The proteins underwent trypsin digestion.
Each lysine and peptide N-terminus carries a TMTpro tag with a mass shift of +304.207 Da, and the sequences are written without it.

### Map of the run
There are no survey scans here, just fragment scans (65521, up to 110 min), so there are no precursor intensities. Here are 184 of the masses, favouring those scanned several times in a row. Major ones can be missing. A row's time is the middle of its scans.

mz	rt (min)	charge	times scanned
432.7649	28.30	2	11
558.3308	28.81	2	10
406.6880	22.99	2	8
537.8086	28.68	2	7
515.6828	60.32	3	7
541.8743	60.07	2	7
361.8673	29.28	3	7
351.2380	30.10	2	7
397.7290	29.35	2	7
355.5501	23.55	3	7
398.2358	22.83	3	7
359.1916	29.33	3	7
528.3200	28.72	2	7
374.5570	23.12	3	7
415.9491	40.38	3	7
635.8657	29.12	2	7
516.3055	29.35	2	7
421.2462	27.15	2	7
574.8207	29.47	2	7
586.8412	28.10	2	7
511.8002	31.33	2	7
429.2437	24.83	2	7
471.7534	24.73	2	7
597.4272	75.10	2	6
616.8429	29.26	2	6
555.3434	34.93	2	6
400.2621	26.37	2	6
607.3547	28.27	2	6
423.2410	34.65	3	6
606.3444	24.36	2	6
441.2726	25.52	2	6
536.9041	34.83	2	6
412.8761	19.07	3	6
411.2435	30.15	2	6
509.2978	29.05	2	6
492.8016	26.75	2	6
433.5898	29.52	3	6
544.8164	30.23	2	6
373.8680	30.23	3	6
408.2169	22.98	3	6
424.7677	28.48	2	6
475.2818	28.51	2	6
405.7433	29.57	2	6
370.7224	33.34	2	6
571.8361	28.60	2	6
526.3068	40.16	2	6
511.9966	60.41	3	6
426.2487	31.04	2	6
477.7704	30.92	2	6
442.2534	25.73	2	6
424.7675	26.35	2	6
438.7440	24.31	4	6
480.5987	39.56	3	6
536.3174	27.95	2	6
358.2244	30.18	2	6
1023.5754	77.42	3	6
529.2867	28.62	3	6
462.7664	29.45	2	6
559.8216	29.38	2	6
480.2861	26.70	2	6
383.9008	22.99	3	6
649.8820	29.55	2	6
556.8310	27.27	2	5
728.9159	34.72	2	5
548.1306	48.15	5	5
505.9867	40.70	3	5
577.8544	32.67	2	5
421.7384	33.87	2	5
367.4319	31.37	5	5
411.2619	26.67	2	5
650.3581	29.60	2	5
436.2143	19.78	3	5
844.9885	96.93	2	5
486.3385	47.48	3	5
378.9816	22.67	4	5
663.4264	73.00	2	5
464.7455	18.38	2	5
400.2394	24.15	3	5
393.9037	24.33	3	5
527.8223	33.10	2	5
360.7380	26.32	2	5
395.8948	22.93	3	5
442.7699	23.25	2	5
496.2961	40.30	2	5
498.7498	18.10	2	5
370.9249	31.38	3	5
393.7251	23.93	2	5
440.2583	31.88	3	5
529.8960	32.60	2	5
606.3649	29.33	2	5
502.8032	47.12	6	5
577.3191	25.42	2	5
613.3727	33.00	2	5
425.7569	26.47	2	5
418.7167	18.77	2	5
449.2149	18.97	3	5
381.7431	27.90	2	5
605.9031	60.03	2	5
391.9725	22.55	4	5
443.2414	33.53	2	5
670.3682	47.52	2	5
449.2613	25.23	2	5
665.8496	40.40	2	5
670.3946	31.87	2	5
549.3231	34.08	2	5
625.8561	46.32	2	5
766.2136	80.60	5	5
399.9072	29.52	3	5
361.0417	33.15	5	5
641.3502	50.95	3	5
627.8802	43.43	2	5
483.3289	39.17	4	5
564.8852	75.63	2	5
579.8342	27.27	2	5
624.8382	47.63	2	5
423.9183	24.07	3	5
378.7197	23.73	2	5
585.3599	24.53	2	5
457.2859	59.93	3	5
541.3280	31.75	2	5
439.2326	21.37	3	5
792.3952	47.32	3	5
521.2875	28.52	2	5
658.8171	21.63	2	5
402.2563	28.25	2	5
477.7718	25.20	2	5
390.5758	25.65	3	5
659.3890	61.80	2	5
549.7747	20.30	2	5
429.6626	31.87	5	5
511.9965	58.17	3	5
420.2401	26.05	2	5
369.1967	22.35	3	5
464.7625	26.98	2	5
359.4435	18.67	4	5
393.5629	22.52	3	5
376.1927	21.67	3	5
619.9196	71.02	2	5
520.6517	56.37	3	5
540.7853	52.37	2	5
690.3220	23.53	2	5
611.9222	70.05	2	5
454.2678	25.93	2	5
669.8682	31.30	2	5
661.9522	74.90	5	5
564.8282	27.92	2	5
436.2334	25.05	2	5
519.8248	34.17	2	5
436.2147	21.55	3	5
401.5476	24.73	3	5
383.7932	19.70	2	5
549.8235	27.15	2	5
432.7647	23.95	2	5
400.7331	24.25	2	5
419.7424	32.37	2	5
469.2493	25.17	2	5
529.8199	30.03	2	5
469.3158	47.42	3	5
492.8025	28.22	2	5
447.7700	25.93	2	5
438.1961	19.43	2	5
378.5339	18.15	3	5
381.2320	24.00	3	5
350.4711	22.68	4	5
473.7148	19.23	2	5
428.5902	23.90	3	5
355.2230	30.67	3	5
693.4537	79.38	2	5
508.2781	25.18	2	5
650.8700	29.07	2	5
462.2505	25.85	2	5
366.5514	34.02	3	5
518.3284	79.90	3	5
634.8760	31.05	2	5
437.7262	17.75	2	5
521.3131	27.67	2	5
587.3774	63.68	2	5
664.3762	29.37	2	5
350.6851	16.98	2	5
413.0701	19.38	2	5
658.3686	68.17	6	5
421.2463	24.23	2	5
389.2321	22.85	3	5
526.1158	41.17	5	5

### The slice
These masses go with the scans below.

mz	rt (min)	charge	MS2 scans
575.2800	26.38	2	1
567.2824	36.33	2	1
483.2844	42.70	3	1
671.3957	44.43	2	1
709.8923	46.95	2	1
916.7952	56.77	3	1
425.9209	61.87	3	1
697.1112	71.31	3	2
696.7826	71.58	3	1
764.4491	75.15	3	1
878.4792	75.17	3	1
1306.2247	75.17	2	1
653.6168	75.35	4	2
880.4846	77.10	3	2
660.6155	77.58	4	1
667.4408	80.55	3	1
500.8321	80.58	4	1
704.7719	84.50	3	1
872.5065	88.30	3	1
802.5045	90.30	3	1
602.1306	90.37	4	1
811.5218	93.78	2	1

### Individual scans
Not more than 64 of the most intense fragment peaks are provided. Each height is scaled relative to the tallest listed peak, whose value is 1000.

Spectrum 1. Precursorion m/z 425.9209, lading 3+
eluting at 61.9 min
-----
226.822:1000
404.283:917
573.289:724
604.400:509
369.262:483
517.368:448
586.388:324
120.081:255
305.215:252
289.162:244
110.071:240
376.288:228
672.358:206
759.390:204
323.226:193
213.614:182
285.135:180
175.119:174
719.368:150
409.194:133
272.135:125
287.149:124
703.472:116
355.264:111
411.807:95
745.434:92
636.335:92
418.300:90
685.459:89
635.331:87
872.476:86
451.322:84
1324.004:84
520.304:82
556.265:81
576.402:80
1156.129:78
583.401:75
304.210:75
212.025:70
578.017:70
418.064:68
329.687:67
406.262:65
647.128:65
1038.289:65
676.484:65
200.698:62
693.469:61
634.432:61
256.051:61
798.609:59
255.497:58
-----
Sequence: VLSVFHNR, probability 99%
Assignments: {"Imm-H": 110.071, "Imm-F": 120.081, "y1": 175.119, "y3²⁺": 213.614, "y2-NH3": 272.135, "int FH": 285.135, "y4²⁺": 287.149, "y2": 289.162, "tag ion": 305.215, "a1": 376.288, "b1": 404.283, "y3-NH3": 409.194, "b2": 517.368, "y4-NH3": 556.265, "y4": 573.289, "a3": 576.402, "b3-H2O": 586.388, "b3": 604.400, "y5": 672.358, "b4-H2O": 685.459, "b4": 703.472, "y6": 759.390, "y7": 872.476}

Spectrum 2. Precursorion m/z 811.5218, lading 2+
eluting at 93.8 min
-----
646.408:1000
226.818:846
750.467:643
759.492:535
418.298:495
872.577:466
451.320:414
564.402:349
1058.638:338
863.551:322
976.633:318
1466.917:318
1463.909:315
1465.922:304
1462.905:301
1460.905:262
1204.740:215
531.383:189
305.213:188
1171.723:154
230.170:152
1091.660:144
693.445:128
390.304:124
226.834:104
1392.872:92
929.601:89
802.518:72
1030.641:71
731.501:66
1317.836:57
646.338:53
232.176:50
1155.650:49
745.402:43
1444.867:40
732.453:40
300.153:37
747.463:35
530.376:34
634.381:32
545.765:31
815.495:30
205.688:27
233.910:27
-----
Sequence: LLDIIGELK, probability 99%
Assignments: {"int IGE": 300.153, "tag ion": 305.213, "a1": 390.304, "b1": 418.298, "y1": 451.320, "b2": 531.383, "y2": 564.402, "b3": 646.408, "y3": 693.445, "a4": 731.501, "y4-H2O": 732.453, "y4": 750.467, "b4": 759.492, "precursor-H2O²⁺": 802.518, "y5": 863.551, "b5": 872.577, "b6": 929.601, "y6": 976.633, "a7": 1030.641, "b7": 1058.638, "y7": 1091.660, "b8": 1171.723, "y8": 1204.740}

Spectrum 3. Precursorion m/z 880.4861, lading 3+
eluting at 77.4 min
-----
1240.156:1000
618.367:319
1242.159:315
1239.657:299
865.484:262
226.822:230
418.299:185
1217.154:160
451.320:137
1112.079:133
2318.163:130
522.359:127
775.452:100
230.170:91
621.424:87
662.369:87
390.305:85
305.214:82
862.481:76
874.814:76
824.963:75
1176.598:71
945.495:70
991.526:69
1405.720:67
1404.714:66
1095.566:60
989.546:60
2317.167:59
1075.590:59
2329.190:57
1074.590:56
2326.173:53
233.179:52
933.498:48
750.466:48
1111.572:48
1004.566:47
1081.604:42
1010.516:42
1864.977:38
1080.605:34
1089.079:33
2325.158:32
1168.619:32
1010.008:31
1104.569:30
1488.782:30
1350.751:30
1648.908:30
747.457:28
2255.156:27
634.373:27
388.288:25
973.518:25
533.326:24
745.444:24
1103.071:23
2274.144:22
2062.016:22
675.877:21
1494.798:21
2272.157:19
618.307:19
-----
Sequence: IS(+27.99)ELSEGQIDTLRDEVAK, probability 90%
Assignments: {"tag ion": 305.214, "a1": 390.305, "b1": 418.299, "y1": 451.320, "y2": 522.359, "b2": 533.326, "y8²⁺": 618.367, "y3": 621.424, "a3": 634.373, "b3": 662.369, "y9²⁺": 675.877, "a4": 747.457, "y4": 750.466, "b4": 775.452, "y12²⁺": 824.963, "b5": 862.481, "y5": 865.484, "precursor-NH3³⁺": 874.814, "b14²⁺": 945.495, "b6-H2O": 973.518, "y15²⁺": 989.546, "b6": 991.526, "y6-NH3": 1004.566, "b15²⁺": 1010.008, "b15²⁺ isotope": 1010.516, "y17-NH3²⁺": 1103.071, "y17²⁺": 1111.572, "b8": 1176.598, "y9": 1350.751, "b10": 1404.714, "b10 isotope": 1405.720, "y12": 1648.908, "y14": 1864.977}

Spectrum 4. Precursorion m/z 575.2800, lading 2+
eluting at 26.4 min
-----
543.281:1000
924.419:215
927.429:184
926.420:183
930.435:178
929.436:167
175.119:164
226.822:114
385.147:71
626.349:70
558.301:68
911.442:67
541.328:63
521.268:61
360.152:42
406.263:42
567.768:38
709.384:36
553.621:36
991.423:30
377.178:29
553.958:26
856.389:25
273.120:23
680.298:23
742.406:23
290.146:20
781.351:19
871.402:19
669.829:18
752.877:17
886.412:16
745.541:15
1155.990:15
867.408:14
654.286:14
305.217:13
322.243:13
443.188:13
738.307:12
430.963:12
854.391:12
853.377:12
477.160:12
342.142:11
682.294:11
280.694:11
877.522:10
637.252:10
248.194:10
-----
Sequence: TYGM(+15.99)SDR, probability 90%
Assignments: {"y1": 175.119, "y2-NH3": 273.120, "y2": 290.146, "tag ion": 305.217, "y3-NH3": 360.152, "y3": 377.178, "b1": 406.263, "a2": 541.328, "precursor-CH4SO²⁺": 543.281, "b3": 626.349, "y6-CH4SO": 680.298, "b4-CH4SO": 709.384, "b6-CH4SO": 911.442}

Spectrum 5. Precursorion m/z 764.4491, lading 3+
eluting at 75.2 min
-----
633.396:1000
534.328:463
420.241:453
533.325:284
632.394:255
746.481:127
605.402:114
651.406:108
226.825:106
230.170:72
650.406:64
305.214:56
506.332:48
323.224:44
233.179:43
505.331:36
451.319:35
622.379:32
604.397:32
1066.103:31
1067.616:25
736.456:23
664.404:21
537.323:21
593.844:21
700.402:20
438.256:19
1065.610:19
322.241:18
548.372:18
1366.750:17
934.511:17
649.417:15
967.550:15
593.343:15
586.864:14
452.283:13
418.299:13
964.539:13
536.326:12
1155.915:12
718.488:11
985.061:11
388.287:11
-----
Sequence: unknown

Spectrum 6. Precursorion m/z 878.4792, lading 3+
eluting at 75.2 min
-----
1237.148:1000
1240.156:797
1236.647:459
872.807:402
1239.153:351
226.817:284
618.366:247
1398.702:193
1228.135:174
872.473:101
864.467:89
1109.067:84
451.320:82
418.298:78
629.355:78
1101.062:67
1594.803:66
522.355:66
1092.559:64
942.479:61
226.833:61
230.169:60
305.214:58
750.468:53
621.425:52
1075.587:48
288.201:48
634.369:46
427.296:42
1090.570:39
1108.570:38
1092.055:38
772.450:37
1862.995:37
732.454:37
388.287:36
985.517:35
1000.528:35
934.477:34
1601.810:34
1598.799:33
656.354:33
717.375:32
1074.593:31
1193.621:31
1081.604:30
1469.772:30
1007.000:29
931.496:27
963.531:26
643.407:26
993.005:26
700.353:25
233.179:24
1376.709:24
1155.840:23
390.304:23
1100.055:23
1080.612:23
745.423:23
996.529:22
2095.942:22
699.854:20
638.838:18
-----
Sequence: ISELSEGQIDTLRDEVAK and a sodium ion in place of a proton (+21.982 Da), position not fixed by the fragments, probability 40%; alternatively another sequence or form, probability 60%
Assignments: {"tag ion": 305.214, "a1": 390.304, "b1": 418.298, "y1": 451.320, "y2": 522.355, "y8²⁺": 618.366, "y3": 621.425, "b3": 634.369, "y4-H2O": 732.454, "y4": 750.468, "precursor-H2O³⁺": 872.473, "precursor-NH3³⁺": 872.807, "b14²⁺": 942.479, "b6": 985.517, "y15²⁺": 1000.528, "b15²⁺": 1007.000, "b17²⁺": 1092.055, "b17²⁺ isotope": 1092.559, "y17-NH3²⁺": 1100.055, "y17²⁺": 1108.570, "y17²⁺ isotope": 1109.067, "b10": 1398.702, "b12-H2O": 1594.803}

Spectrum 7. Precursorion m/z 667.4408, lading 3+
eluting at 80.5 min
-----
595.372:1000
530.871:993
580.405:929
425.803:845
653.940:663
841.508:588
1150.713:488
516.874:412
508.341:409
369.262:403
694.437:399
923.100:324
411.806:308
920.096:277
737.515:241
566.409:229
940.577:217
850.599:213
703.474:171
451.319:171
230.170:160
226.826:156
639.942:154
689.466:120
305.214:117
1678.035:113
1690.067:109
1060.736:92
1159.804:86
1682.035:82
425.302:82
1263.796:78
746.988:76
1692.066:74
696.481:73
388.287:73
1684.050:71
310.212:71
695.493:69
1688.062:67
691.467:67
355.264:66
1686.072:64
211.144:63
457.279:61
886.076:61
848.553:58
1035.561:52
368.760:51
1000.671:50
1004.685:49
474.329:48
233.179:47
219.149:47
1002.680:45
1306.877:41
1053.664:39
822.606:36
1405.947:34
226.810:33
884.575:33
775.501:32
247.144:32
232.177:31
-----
Sequence: KIPLVFVSGK, probability 99%
Assignments: {"int IP": 211.144, "int VF-CO": 219.149, "int VF": 247.144, "tag ion": 305.214, "int PLV": 310.212, "b1²⁺": 369.262, "b2²⁺": 425.803, "y1": 451.319, "int PLVF": 457.279, "b3²⁺": 474.329, "y2": 508.341, "b4²⁺": 530.871, "b5²⁺": 580.405, "y3": 595.372, "b6²⁺": 653.940, "y4": 694.437, "b7²⁺": 703.474, "b1": 737.515, "b8²⁺": 746.988, "b9²⁺": 775.501, "a2": 822.606, "y5": 841.508, "b2": 850.599, "y6": 940.577, "y7": 1053.664, "b4": 1060.736, "y8": 1150.713, "b5": 1159.804, "y9": 1263.796, "b6": 1306.877, "b7": 1405.947}

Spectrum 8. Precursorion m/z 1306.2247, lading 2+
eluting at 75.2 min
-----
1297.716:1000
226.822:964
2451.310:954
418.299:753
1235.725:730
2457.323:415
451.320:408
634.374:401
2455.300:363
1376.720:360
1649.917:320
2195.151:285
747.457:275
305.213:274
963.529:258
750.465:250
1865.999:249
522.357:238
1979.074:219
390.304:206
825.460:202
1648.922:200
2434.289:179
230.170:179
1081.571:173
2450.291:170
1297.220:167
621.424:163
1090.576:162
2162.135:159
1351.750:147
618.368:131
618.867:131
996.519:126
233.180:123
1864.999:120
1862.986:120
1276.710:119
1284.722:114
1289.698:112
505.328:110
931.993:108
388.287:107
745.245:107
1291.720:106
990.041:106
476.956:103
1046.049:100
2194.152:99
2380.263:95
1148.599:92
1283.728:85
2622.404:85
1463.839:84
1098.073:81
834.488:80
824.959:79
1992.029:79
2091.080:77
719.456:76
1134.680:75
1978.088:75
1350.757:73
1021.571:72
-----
Against scan 3, this peptide measures about 28.00 Da lighter. Shared peaks include that scan's y1, y2, y3, y4, y9, y12, y12²⁺ and y14. Moved by the same mass: that scan's b2 to 505.328, b3 to 634.374, b4 to 747.457, b5 to 834.488, b6 to 963.529.
Sequence: ISELSEGQIDTLRDEVAK, probability 99%
Assignments: {"tag ion": 305.213, "a1": 390.304, "b1": 418.299, "y1": 451.320, "b2": 505.328, "y2": 522.357, "y3": 621.424, "b3": 634.374, "b4": 747.457, "y4": 750.465, "y12²⁺": 824.959, "b5": 834.488, "b6": 963.529, "y7": 1134.680, "b8": 1148.599, "y8": 1235.725, "precursor-H2O²⁺": 1297.220, "precursor-NH3²⁺": 1297.716, "y9": 1350.757, "b10": 1376.720, "y10": 1463.839, "y12": 1648.922, "y12 isotope": 1649.917, "y14": 1864.999, "y14 isotope": 1865.999, "y15": 1978.088, "y17": 2194.152}

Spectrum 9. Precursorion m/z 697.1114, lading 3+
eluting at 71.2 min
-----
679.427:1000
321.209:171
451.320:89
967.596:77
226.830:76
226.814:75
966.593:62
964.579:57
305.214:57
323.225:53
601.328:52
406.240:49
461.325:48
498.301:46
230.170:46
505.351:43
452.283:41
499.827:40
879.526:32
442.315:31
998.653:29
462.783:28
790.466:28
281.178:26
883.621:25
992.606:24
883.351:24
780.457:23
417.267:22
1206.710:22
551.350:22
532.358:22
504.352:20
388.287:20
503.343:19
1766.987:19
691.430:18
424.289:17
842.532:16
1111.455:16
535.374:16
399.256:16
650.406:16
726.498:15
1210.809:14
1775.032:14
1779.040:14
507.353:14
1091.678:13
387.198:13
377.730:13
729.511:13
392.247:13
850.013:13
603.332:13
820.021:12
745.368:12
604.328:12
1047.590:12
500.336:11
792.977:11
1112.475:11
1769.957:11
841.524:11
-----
Sequence: FVQTVLVN(+0.98)KK, probability 99%
Assignments: {"tag ion": 305.214, "a1": 424.289, "y2²⁺": 442.315, "y1": 451.320, "b1": 452.283, "y3²⁺": 499.827, "b2": 551.350, "precursor-NH3³⁺": 691.430, "b4": 780.457, "b5": 879.526, "y2": 883.621, "b6": 992.606, "y3": 998.653, "b7": 1091.678, "b8": 1206.710, "y5": 1210.809}

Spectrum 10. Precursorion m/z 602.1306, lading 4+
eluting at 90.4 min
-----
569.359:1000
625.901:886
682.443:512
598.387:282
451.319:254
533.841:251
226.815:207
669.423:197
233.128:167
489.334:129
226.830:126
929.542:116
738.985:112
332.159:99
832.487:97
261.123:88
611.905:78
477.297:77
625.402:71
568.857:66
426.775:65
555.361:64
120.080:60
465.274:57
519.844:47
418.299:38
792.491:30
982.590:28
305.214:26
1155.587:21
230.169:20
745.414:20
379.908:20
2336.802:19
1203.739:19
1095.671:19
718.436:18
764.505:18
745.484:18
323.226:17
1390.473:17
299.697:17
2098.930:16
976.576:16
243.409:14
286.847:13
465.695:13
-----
Sequence: KDTLAILLPYAFK, probability 99%
Assignments: {"Imm-F": 120.080, "int PY-CO": 233.128, "int PY": 261.123, "y2²⁺": 299.697, "tag ion": 305.214, "int PYA": 332.159, "b2²⁺": 426.775, "y1": 451.319, "y5²⁺": 465.274, "b3²⁺": 477.297, "b4²⁺": 533.841, "b5²⁺": 569.359, "y2": 598.387, "b6²⁺": 625.901, "y3": 669.423, "b7²⁺": 682.443, "b8²⁺": 738.985, "y4": 832.487, "y5": 929.542}

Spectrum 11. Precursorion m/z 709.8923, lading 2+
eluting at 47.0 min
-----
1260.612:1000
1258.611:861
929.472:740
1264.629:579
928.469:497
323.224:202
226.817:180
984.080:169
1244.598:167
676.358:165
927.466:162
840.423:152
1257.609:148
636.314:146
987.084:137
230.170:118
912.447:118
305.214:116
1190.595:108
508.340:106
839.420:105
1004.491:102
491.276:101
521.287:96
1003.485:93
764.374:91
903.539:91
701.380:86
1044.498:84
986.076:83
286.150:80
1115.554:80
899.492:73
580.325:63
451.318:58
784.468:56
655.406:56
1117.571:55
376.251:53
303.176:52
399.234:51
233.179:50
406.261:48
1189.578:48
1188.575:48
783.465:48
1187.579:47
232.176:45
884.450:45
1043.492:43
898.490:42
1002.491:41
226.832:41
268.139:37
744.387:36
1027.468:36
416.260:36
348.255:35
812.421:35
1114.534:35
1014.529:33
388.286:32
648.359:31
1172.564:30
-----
Sequence: TDDQFGK, probability 90%
Assignments: {"tag ion": 305.214, "b1": 406.261, "y1": 451.318, "y2": 508.340, "b2": 521.287, "b3": 636.314, "y3": 655.406, "precursor-NH3²⁺": 701.380, "b4": 764.374, "y4": 783.465, "y5": 898.490}
Probably co-isolated: ADGQYYLQR (2+, m/z 709.37): y2 303.176, y3 416.260, b2 491.276, b4 676.358, b5 839.420, y7 927.466

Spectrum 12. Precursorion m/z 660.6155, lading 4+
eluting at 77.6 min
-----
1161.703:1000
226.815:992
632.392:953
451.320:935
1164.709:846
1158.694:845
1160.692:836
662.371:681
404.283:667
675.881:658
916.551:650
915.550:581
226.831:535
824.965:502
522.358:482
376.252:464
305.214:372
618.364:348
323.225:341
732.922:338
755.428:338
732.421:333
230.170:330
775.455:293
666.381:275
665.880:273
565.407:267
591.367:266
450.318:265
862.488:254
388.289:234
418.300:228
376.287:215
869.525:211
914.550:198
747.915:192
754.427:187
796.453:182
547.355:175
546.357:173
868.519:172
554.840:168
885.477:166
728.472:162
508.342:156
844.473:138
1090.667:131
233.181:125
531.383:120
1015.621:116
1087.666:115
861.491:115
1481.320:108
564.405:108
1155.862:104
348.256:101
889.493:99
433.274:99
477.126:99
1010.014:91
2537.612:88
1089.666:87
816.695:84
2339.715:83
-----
The same neutral mass as scan 3, at another charge and at about the same time. Shared peaks include scan 3's b4, b5, b15²⁺, y1, y2, y8²⁺, y9²⁺ and y12²⁺.
Sequence: IS(+27.99)ELSEGQIDTLRDEVAK, probability 85%; alternatively another sequence or form, probability 15%
Assignments: {"tag ion": 305.214, "b1": 418.300, "y1": 451.320, "y2": 522.358, "y8²⁺": 618.364, "b3": 662.371, "y9²⁺": 675.881, "y10²⁺": 732.421, "y10²⁺ isotope": 732.922, "b4": 775.455, "y11²⁺": 796.453, "y12²⁺": 824.965, "b5-H2O": 844.473, "b5": 862.488, "y13²⁺": 889.493, "b15²⁺": 1010.014}

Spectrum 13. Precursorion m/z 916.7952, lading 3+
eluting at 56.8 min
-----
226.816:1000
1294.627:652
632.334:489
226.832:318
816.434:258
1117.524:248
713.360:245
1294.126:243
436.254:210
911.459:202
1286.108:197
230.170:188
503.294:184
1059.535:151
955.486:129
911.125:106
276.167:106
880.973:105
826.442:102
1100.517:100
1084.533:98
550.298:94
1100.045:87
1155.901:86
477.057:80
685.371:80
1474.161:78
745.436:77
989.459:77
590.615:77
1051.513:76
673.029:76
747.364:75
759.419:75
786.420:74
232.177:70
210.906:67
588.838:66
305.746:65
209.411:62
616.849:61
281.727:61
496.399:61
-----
Sequence: MNYLEEKDQQNDEQVTR, probability 99%
Assignments: {"y2": 276.167, "b1": 436.254, "y4": 503.294, "b2": 550.298, "y5": 632.334, "a3": 685.371, "b3": 713.360, "y6": 747.364, "b8²⁺": 816.434, "b4": 826.442, "precursor-NH3³⁺": 911.125, "precursor-NH3³⁺ isotope": 911.459, "b5": 955.486, "y8": 989.459, "b6": 1084.533, "y15²⁺": 1100.045, "y9": 1117.524}

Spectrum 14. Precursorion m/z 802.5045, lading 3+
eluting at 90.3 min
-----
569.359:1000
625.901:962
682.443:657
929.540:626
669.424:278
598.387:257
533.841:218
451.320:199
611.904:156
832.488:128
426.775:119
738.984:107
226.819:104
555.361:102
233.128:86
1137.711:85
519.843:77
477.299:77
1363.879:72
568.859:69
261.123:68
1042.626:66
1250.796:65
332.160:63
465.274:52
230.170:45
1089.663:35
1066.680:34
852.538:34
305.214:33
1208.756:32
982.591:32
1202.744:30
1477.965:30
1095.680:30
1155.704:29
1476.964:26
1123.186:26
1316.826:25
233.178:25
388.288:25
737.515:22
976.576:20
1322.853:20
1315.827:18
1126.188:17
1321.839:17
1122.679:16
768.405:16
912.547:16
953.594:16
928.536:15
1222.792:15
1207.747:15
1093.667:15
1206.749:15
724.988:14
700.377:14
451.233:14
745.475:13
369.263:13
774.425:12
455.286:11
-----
The same neutral mass as scan 10, at another charge and at about the same time. Shared peaks include scan 10's b7²⁺, b8²⁺, y1, y2, y3, y4, y5 and y5²⁺.
Sequence: KDTLAILLPYAFK, probability 99%
Assignments: {"int PY-CO": 233.128, "int PY": 261.123, "tag ion": 305.214, "int PYA": 332.160, "b1²⁺": 369.263, "b2²⁺": 426.775, "y1": 451.320, "y5²⁺": 465.274, "b3²⁺": 477.299, "b4²⁺": 533.841, "b5²⁺": 569.359, "y2": 598.387, "b6²⁺": 625.901, "y3": 669.424, "b7²⁺": 682.443, "b1": 737.515, "b8²⁺": 738.984, "y4": 832.488, "b2": 852.538, "y5": 929.540, "b3": 953.594, "y6": 1042.626, "b4": 1066.680, "b5": 1137.711, "y7": 1155.704, "b6": 1250.796, "b7": 1363.879, "b8": 1476.964, "b8 isotope": 1477.965}

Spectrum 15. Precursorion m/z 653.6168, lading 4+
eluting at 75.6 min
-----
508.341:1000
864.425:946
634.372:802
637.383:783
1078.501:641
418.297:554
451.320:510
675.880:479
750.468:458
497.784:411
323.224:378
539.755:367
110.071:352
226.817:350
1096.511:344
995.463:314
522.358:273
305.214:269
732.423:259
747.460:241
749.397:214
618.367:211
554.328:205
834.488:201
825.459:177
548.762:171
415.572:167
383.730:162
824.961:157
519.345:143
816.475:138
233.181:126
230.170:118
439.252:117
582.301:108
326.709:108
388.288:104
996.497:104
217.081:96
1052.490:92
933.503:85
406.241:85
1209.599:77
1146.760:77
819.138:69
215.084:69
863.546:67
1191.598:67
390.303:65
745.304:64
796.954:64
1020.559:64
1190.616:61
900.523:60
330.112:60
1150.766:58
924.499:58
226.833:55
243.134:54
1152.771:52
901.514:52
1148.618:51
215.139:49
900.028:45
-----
The same neutral mass as scan 8, at another charge and at about the same time. Shared peaks include scan 8's b3, b4, b5, b8, y1, y2, y4 and y12²⁺.
Sequence: ISELSEGQIDTLRDEVAK, probability 99%
Assignments: {"tag ion": 305.214, "a1": 390.303, "b1": 418.297, "y1": 451.320, "y2": 522.358, "y8²⁺": 618.367, "b3": 634.372, "y9²⁺": 675.880, "y10²⁺": 732.423, "b4": 747.460, "y4": 750.468, "b5-H2O": 816.475, "y12²⁺": 824.961, "y12²⁺ isotope": 825.459, "b5": 834.488, "b7": 1020.559, "b8": 1148.618}
Probably co-isolated: LTDDDMTIIEGK (3+, m/z 653.69): y2 508.341, b2 519.345, y3 637.383, b4 749.397, y5 863.546, b5 864.425, b6 995.463, b7 1096.511, b8 1209.599

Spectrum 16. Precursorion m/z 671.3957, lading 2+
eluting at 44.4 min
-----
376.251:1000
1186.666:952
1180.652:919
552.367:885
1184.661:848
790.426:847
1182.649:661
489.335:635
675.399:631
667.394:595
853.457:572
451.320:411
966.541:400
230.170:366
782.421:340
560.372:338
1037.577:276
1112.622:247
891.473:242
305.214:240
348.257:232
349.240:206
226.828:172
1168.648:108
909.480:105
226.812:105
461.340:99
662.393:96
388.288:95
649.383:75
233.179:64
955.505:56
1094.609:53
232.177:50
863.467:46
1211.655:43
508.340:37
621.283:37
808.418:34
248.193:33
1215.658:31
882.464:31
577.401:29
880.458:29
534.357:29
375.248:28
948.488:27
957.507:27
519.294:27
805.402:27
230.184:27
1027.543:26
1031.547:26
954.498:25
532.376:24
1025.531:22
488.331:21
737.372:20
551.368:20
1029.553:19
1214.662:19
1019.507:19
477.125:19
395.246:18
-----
Sequence: AIADDTK, probability 99%
Assignments: {"tag ion": 305.214, "a1": 348.257, "b1": 376.251, "y1": 451.320, "a2": 461.340, "b2": 489.335, "a3": 532.376, "y2-H2O": 534.357, "y2": 552.367, "b3": 560.372, "y3-H2O": 649.383, "precursor-H2O²⁺": 662.393, "y3": 667.394, "b4": 675.399, "y4": 782.421, "b5": 790.426, "y5": 853.457, "b6": 891.473, "y6": 966.541}

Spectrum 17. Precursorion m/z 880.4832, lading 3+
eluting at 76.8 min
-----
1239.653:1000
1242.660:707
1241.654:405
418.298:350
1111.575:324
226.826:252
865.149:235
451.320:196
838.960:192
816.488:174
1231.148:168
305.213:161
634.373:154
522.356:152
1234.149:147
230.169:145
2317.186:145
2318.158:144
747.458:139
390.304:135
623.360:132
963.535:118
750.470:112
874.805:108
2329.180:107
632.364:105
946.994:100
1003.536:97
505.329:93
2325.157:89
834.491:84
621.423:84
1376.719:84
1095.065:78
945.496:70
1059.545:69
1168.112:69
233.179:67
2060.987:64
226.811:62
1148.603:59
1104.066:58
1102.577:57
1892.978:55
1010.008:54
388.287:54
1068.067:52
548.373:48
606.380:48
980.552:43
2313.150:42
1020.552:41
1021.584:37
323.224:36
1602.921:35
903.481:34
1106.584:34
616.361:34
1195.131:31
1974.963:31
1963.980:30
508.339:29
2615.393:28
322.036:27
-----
Same neutral mass as scan 12, in a different charge state. A modification may sit on another residue here, which would move the fragments between the two sites. Recurring here: that scan's b1, b15²⁺, y1 and y2.
Sequence: ISELSEGQIDT(+27.99)LRDEVAK, probability 85%; alternatively another sequence or form, probability 15%
Assignments: {"tag ion": 305.213, "a1": 390.304, "b1": 418.298, "y1": 451.320, "b2": 505.329, "y2": 522.356, "a3": 606.380, "b3-H2O": 616.361, "y3": 621.423, "y8-H2O²⁺": 623.360, "y8²⁺": 632.364, "b3": 634.373, "b4": 747.458, "y4": 750.470, "b5": 834.491, "y12²⁺": 838.960, "precursor-NH3³⁺": 874.805, "y13²⁺": 903.481, "b14²⁺": 945.496, "y14²⁺": 946.994, "b6": 963.535, "y15²⁺": 1003.536, "b15²⁺": 1010.008, "b7": 1020.552, "y6": 1021.584, "b16²⁺": 1059.545, "y16²⁺": 1068.067, "b17²⁺": 1095.065, "y17-H2O²⁺": 1102.577, "y17²⁺": 1111.575, "b8": 1148.603, "b10": 1376.719, "y14": 1892.978}

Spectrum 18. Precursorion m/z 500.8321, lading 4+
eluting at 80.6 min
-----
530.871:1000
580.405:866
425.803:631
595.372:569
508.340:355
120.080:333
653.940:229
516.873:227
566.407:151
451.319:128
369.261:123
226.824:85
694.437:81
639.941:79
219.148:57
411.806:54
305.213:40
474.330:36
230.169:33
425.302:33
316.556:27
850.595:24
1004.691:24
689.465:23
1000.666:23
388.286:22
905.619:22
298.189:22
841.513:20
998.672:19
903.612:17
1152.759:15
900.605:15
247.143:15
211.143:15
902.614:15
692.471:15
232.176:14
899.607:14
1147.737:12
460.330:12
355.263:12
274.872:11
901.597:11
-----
Same neutral mass as scan 7, in a different charge state and at about the same time. Shared peaks include that scan's b4²⁺, b5²⁺, b6²⁺, y1, y2, y3, y4 and y5.
Sequence: KIPLVFVSGK, probability 99%
Assignments: {"Imm-F": 120.080, "int IP": 211.143, "int VF-CO": 219.148, "int VF": 247.143, "y3²⁺": 298.189, "tag ion": 305.213, "b1²⁺": 369.261, "b2²⁺": 425.803, "y1": 451.319, "b3²⁺": 474.330, "y2": 508.340, "b4²⁺": 530.871, "b5²⁺": 580.405, "y3": 595.372, "b6²⁺": 653.940, "y4": 694.437, "y5": 841.513, "b2": 850.595}

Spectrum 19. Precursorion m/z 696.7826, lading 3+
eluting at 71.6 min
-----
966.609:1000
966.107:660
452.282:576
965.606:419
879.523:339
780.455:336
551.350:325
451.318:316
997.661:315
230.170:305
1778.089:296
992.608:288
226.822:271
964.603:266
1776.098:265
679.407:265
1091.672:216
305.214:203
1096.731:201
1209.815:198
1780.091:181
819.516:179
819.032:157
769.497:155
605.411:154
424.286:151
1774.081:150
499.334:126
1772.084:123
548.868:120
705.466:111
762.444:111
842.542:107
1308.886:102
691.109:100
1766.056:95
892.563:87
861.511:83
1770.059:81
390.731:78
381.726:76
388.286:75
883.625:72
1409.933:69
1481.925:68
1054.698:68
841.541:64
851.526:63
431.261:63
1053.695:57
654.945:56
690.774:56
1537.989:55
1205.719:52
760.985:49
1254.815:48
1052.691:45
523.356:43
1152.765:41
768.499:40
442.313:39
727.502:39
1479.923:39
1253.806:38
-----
Against scan 9, the neutral mass is about 0.99 Da lighter. Recurring here: scan 9's b2, b4, b5, b6, b7, y1, y2 and y2²⁺. Shifted by that mass, divided by the ion's charge: that scan's b8 to 1205.719, y3 to 997.661, y3²⁺ to 499.334, y5 to 1209.815.
Sequence: FVQTVLVNKK, probability 99%
Assignments: {"tag ion": 305.214, "a1": 424.286, "y2²⁺": 442.313, "y1": 451.318, "b1": 452.282, "y3²⁺": 499.334, "a2": 523.356, "y4²⁺": 548.868, "b2": 551.350, "y5²⁺": 605.411, "y6²⁺": 654.945, "b3": 679.407, "precursor-H2O³⁺": 690.774, "precursor-NH3³⁺": 691.109, "y7²⁺": 705.466, "y8-NH3²⁺": 760.985, "b4-H2O": 762.444, "y8²⁺": 769.497, "b4": 780.455, "y9²⁺": 819.032, "b9²⁺": 819.516, "a5": 851.526, "b5-H2O": 861.511, "b5": 879.523, "y2": 883.625, "b6": 992.608, "y3": 997.661, "b7": 1091.672, "y4": 1096.731, "b8": 1205.719, "y5": 1209.815, "y6": 1308.886, "y7": 1409.933, "y8": 1537.989}

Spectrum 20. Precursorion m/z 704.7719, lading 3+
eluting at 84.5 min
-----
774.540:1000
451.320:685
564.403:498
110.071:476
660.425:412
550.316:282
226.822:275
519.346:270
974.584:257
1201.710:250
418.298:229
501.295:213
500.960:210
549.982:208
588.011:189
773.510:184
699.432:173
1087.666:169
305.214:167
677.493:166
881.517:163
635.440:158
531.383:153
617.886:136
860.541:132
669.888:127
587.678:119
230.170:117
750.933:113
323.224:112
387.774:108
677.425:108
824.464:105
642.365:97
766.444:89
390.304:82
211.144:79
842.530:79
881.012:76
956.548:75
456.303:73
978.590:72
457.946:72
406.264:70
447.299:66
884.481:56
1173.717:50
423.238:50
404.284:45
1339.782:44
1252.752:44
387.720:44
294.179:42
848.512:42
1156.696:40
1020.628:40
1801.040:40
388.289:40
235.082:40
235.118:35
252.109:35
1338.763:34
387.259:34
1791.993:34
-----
Sequence: LLELSNLNHPLLK, probability 99%
Assignments: {"Imm-H": 110.071, "int PL": 211.144, "int HP": 235.118, "int NH": 252.109, "tag ion": 305.214, "y4²⁺": 387.774, "a1": 390.304, "b1": 418.298, "y1": 451.320, "y5²⁺": 456.303, "b2": 531.383, "y2": 564.403, "b3": 660.425, "b9²⁺": 669.888, "y3": 677.493, "b11-NH3²⁺": 766.444, "b4": 773.510, "y4": 774.540, "b5-H2O": 842.530, "b5": 860.541, "b6": 974.584, "b7": 1087.666, "a8": 1173.717, "b8": 1201.710, "b9": 1338.763}

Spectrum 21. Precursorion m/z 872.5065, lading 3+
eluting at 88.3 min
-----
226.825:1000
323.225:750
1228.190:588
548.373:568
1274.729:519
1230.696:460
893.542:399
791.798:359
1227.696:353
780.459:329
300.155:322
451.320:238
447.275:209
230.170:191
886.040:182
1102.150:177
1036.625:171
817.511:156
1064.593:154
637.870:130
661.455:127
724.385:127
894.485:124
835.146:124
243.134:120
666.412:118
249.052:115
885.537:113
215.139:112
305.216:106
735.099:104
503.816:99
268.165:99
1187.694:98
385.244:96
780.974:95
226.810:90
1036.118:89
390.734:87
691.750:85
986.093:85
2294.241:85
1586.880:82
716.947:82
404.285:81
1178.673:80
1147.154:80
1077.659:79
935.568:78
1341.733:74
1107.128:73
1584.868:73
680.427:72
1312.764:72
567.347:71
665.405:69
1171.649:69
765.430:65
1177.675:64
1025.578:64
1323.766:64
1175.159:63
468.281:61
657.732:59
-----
Sequence: YVVGGILATYPLGLGIGHAVQGR, probability 99%
Assignments: {"int PLG": 268.165, "tag ion": 305.216, "b1": 468.281, "b2": 567.347, "y13²⁺": 637.870, "b3": 666.412, "y7": 724.385, "b5": 780.459, "b6": 893.542, "y9": 894.485, "y11": 1064.593, "b8": 1077.659, "y12": 1177.675, "y12 isotope": 1178.673, "y13": 1274.729, "b10-H2O": 1323.766}

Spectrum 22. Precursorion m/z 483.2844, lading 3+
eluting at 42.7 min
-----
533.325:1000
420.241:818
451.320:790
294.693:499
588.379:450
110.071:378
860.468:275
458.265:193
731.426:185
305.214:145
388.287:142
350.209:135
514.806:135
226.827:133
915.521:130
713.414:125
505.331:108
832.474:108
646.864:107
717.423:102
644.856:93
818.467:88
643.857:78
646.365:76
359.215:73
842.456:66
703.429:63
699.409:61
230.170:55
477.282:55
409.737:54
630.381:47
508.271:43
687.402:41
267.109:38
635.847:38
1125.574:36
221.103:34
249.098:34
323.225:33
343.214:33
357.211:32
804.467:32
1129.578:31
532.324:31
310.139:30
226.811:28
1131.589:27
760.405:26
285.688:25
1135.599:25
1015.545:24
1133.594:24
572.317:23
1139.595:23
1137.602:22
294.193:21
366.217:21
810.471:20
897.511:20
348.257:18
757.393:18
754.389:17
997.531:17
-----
Sequence: DLPTEHK, probability 99%
Assignments: {"Imm-H": 110.071, "int EH-H2O": 249.098, "int EH": 267.109, "y2²⁺": 294.693, "tag ion": 305.214, "y3-H2O²⁺": 350.209, "y3²⁺": 359.215, "y4²⁺": 409.737, "b1": 420.241, "y1": 451.320, "y5²⁺": 458.265, "precursor-H2O³⁺": 477.282, "a2": 505.331, "y6²⁺": 514.806, "b2": 533.325, "y2": 588.379, "b3": 630.381, "y3-H2O": 699.409, "a4": 703.429, "b4-H2O": 713.414, "y3": 717.423, "b4": 731.426, "y4": 818.467, "a5": 832.474, "b5-H2O": 842.456, "b5": 860.468, "y5-H2O": 897.511, "y5": 915.521, "b6": 997.531}

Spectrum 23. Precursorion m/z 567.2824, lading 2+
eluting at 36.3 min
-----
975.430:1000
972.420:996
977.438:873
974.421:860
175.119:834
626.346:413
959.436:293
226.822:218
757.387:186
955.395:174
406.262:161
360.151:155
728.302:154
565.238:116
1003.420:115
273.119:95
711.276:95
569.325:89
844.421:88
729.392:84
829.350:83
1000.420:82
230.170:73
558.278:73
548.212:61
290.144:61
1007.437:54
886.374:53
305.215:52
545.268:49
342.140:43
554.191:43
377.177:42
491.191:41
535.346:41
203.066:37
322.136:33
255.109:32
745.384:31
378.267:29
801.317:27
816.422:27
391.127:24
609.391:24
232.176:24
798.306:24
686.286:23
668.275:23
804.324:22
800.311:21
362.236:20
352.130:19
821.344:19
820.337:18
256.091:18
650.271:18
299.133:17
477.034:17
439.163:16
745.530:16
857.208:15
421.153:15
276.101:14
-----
Against scan 4, the neutral mass is about 16.00 Da lighter. The peaks in common include that scan's b1, b3, y1, y2 and y3.
Sequence: TYGMSDR, probability 99%
Assignments: {"y1": 175.119, "y2-NH3": 273.119, "int GMS": 276.101, "y2": 290.144, "tag ion": 305.215, "int YGM": 352.130, "y3-NH3": 360.151, "y3": 377.177, "a1": 378.267, "int GMSD": 391.127, "b1": 406.262, "int YGMS": 439.163, "y4-NH3": 491.191, "y5-NH3": 548.212, "precursor-H2O²⁺": 558.278, "y5": 565.238, "b2": 569.325, "b3": 626.346, "y6-NH3": 711.276, "y6": 728.302, "a4": 729.392, "b4": 757.387, "a5": 816.422, "b5": 844.421, "b6": 959.436}

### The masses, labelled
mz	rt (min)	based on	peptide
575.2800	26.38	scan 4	TYGM(+15.99)SDR
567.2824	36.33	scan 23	TYGMSDR
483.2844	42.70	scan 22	DLPTEHK
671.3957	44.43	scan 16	AIADDTK
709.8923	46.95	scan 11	TDDQFGK
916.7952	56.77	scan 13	MNYLEEKDQQNDEQVTR
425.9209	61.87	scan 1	VLSVFHNR
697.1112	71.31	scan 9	FVQTVLVN(+0.98)KK
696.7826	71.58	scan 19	FVQTVLVNKK
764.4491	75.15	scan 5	unknown
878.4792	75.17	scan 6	ISELSEGQIDTLRDEVAK with a sodium ion in place of a proton (+21.982 Da); the site is not settled (only a guess)
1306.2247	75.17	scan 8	ISELSEGQIDTLRDEVAK
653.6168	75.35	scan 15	ISELSEGQIDTLRDEVAK
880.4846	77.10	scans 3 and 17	IS(+27.99)ELSEGQIDTLRDEVAK
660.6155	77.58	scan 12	IS(+27.99)ELSEGQIDTLRDEVAK
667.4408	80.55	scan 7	KIPLVFVSGK
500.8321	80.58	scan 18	KIPLVFVSGK
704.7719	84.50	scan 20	LLELSNLNHPLLK
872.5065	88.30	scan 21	YVVGGILATYPLGLGIGHAVQGR
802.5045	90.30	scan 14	KDTLAILLPYAFK
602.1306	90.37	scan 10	KDTLAILLPYAFK
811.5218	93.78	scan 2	LLDIIGELK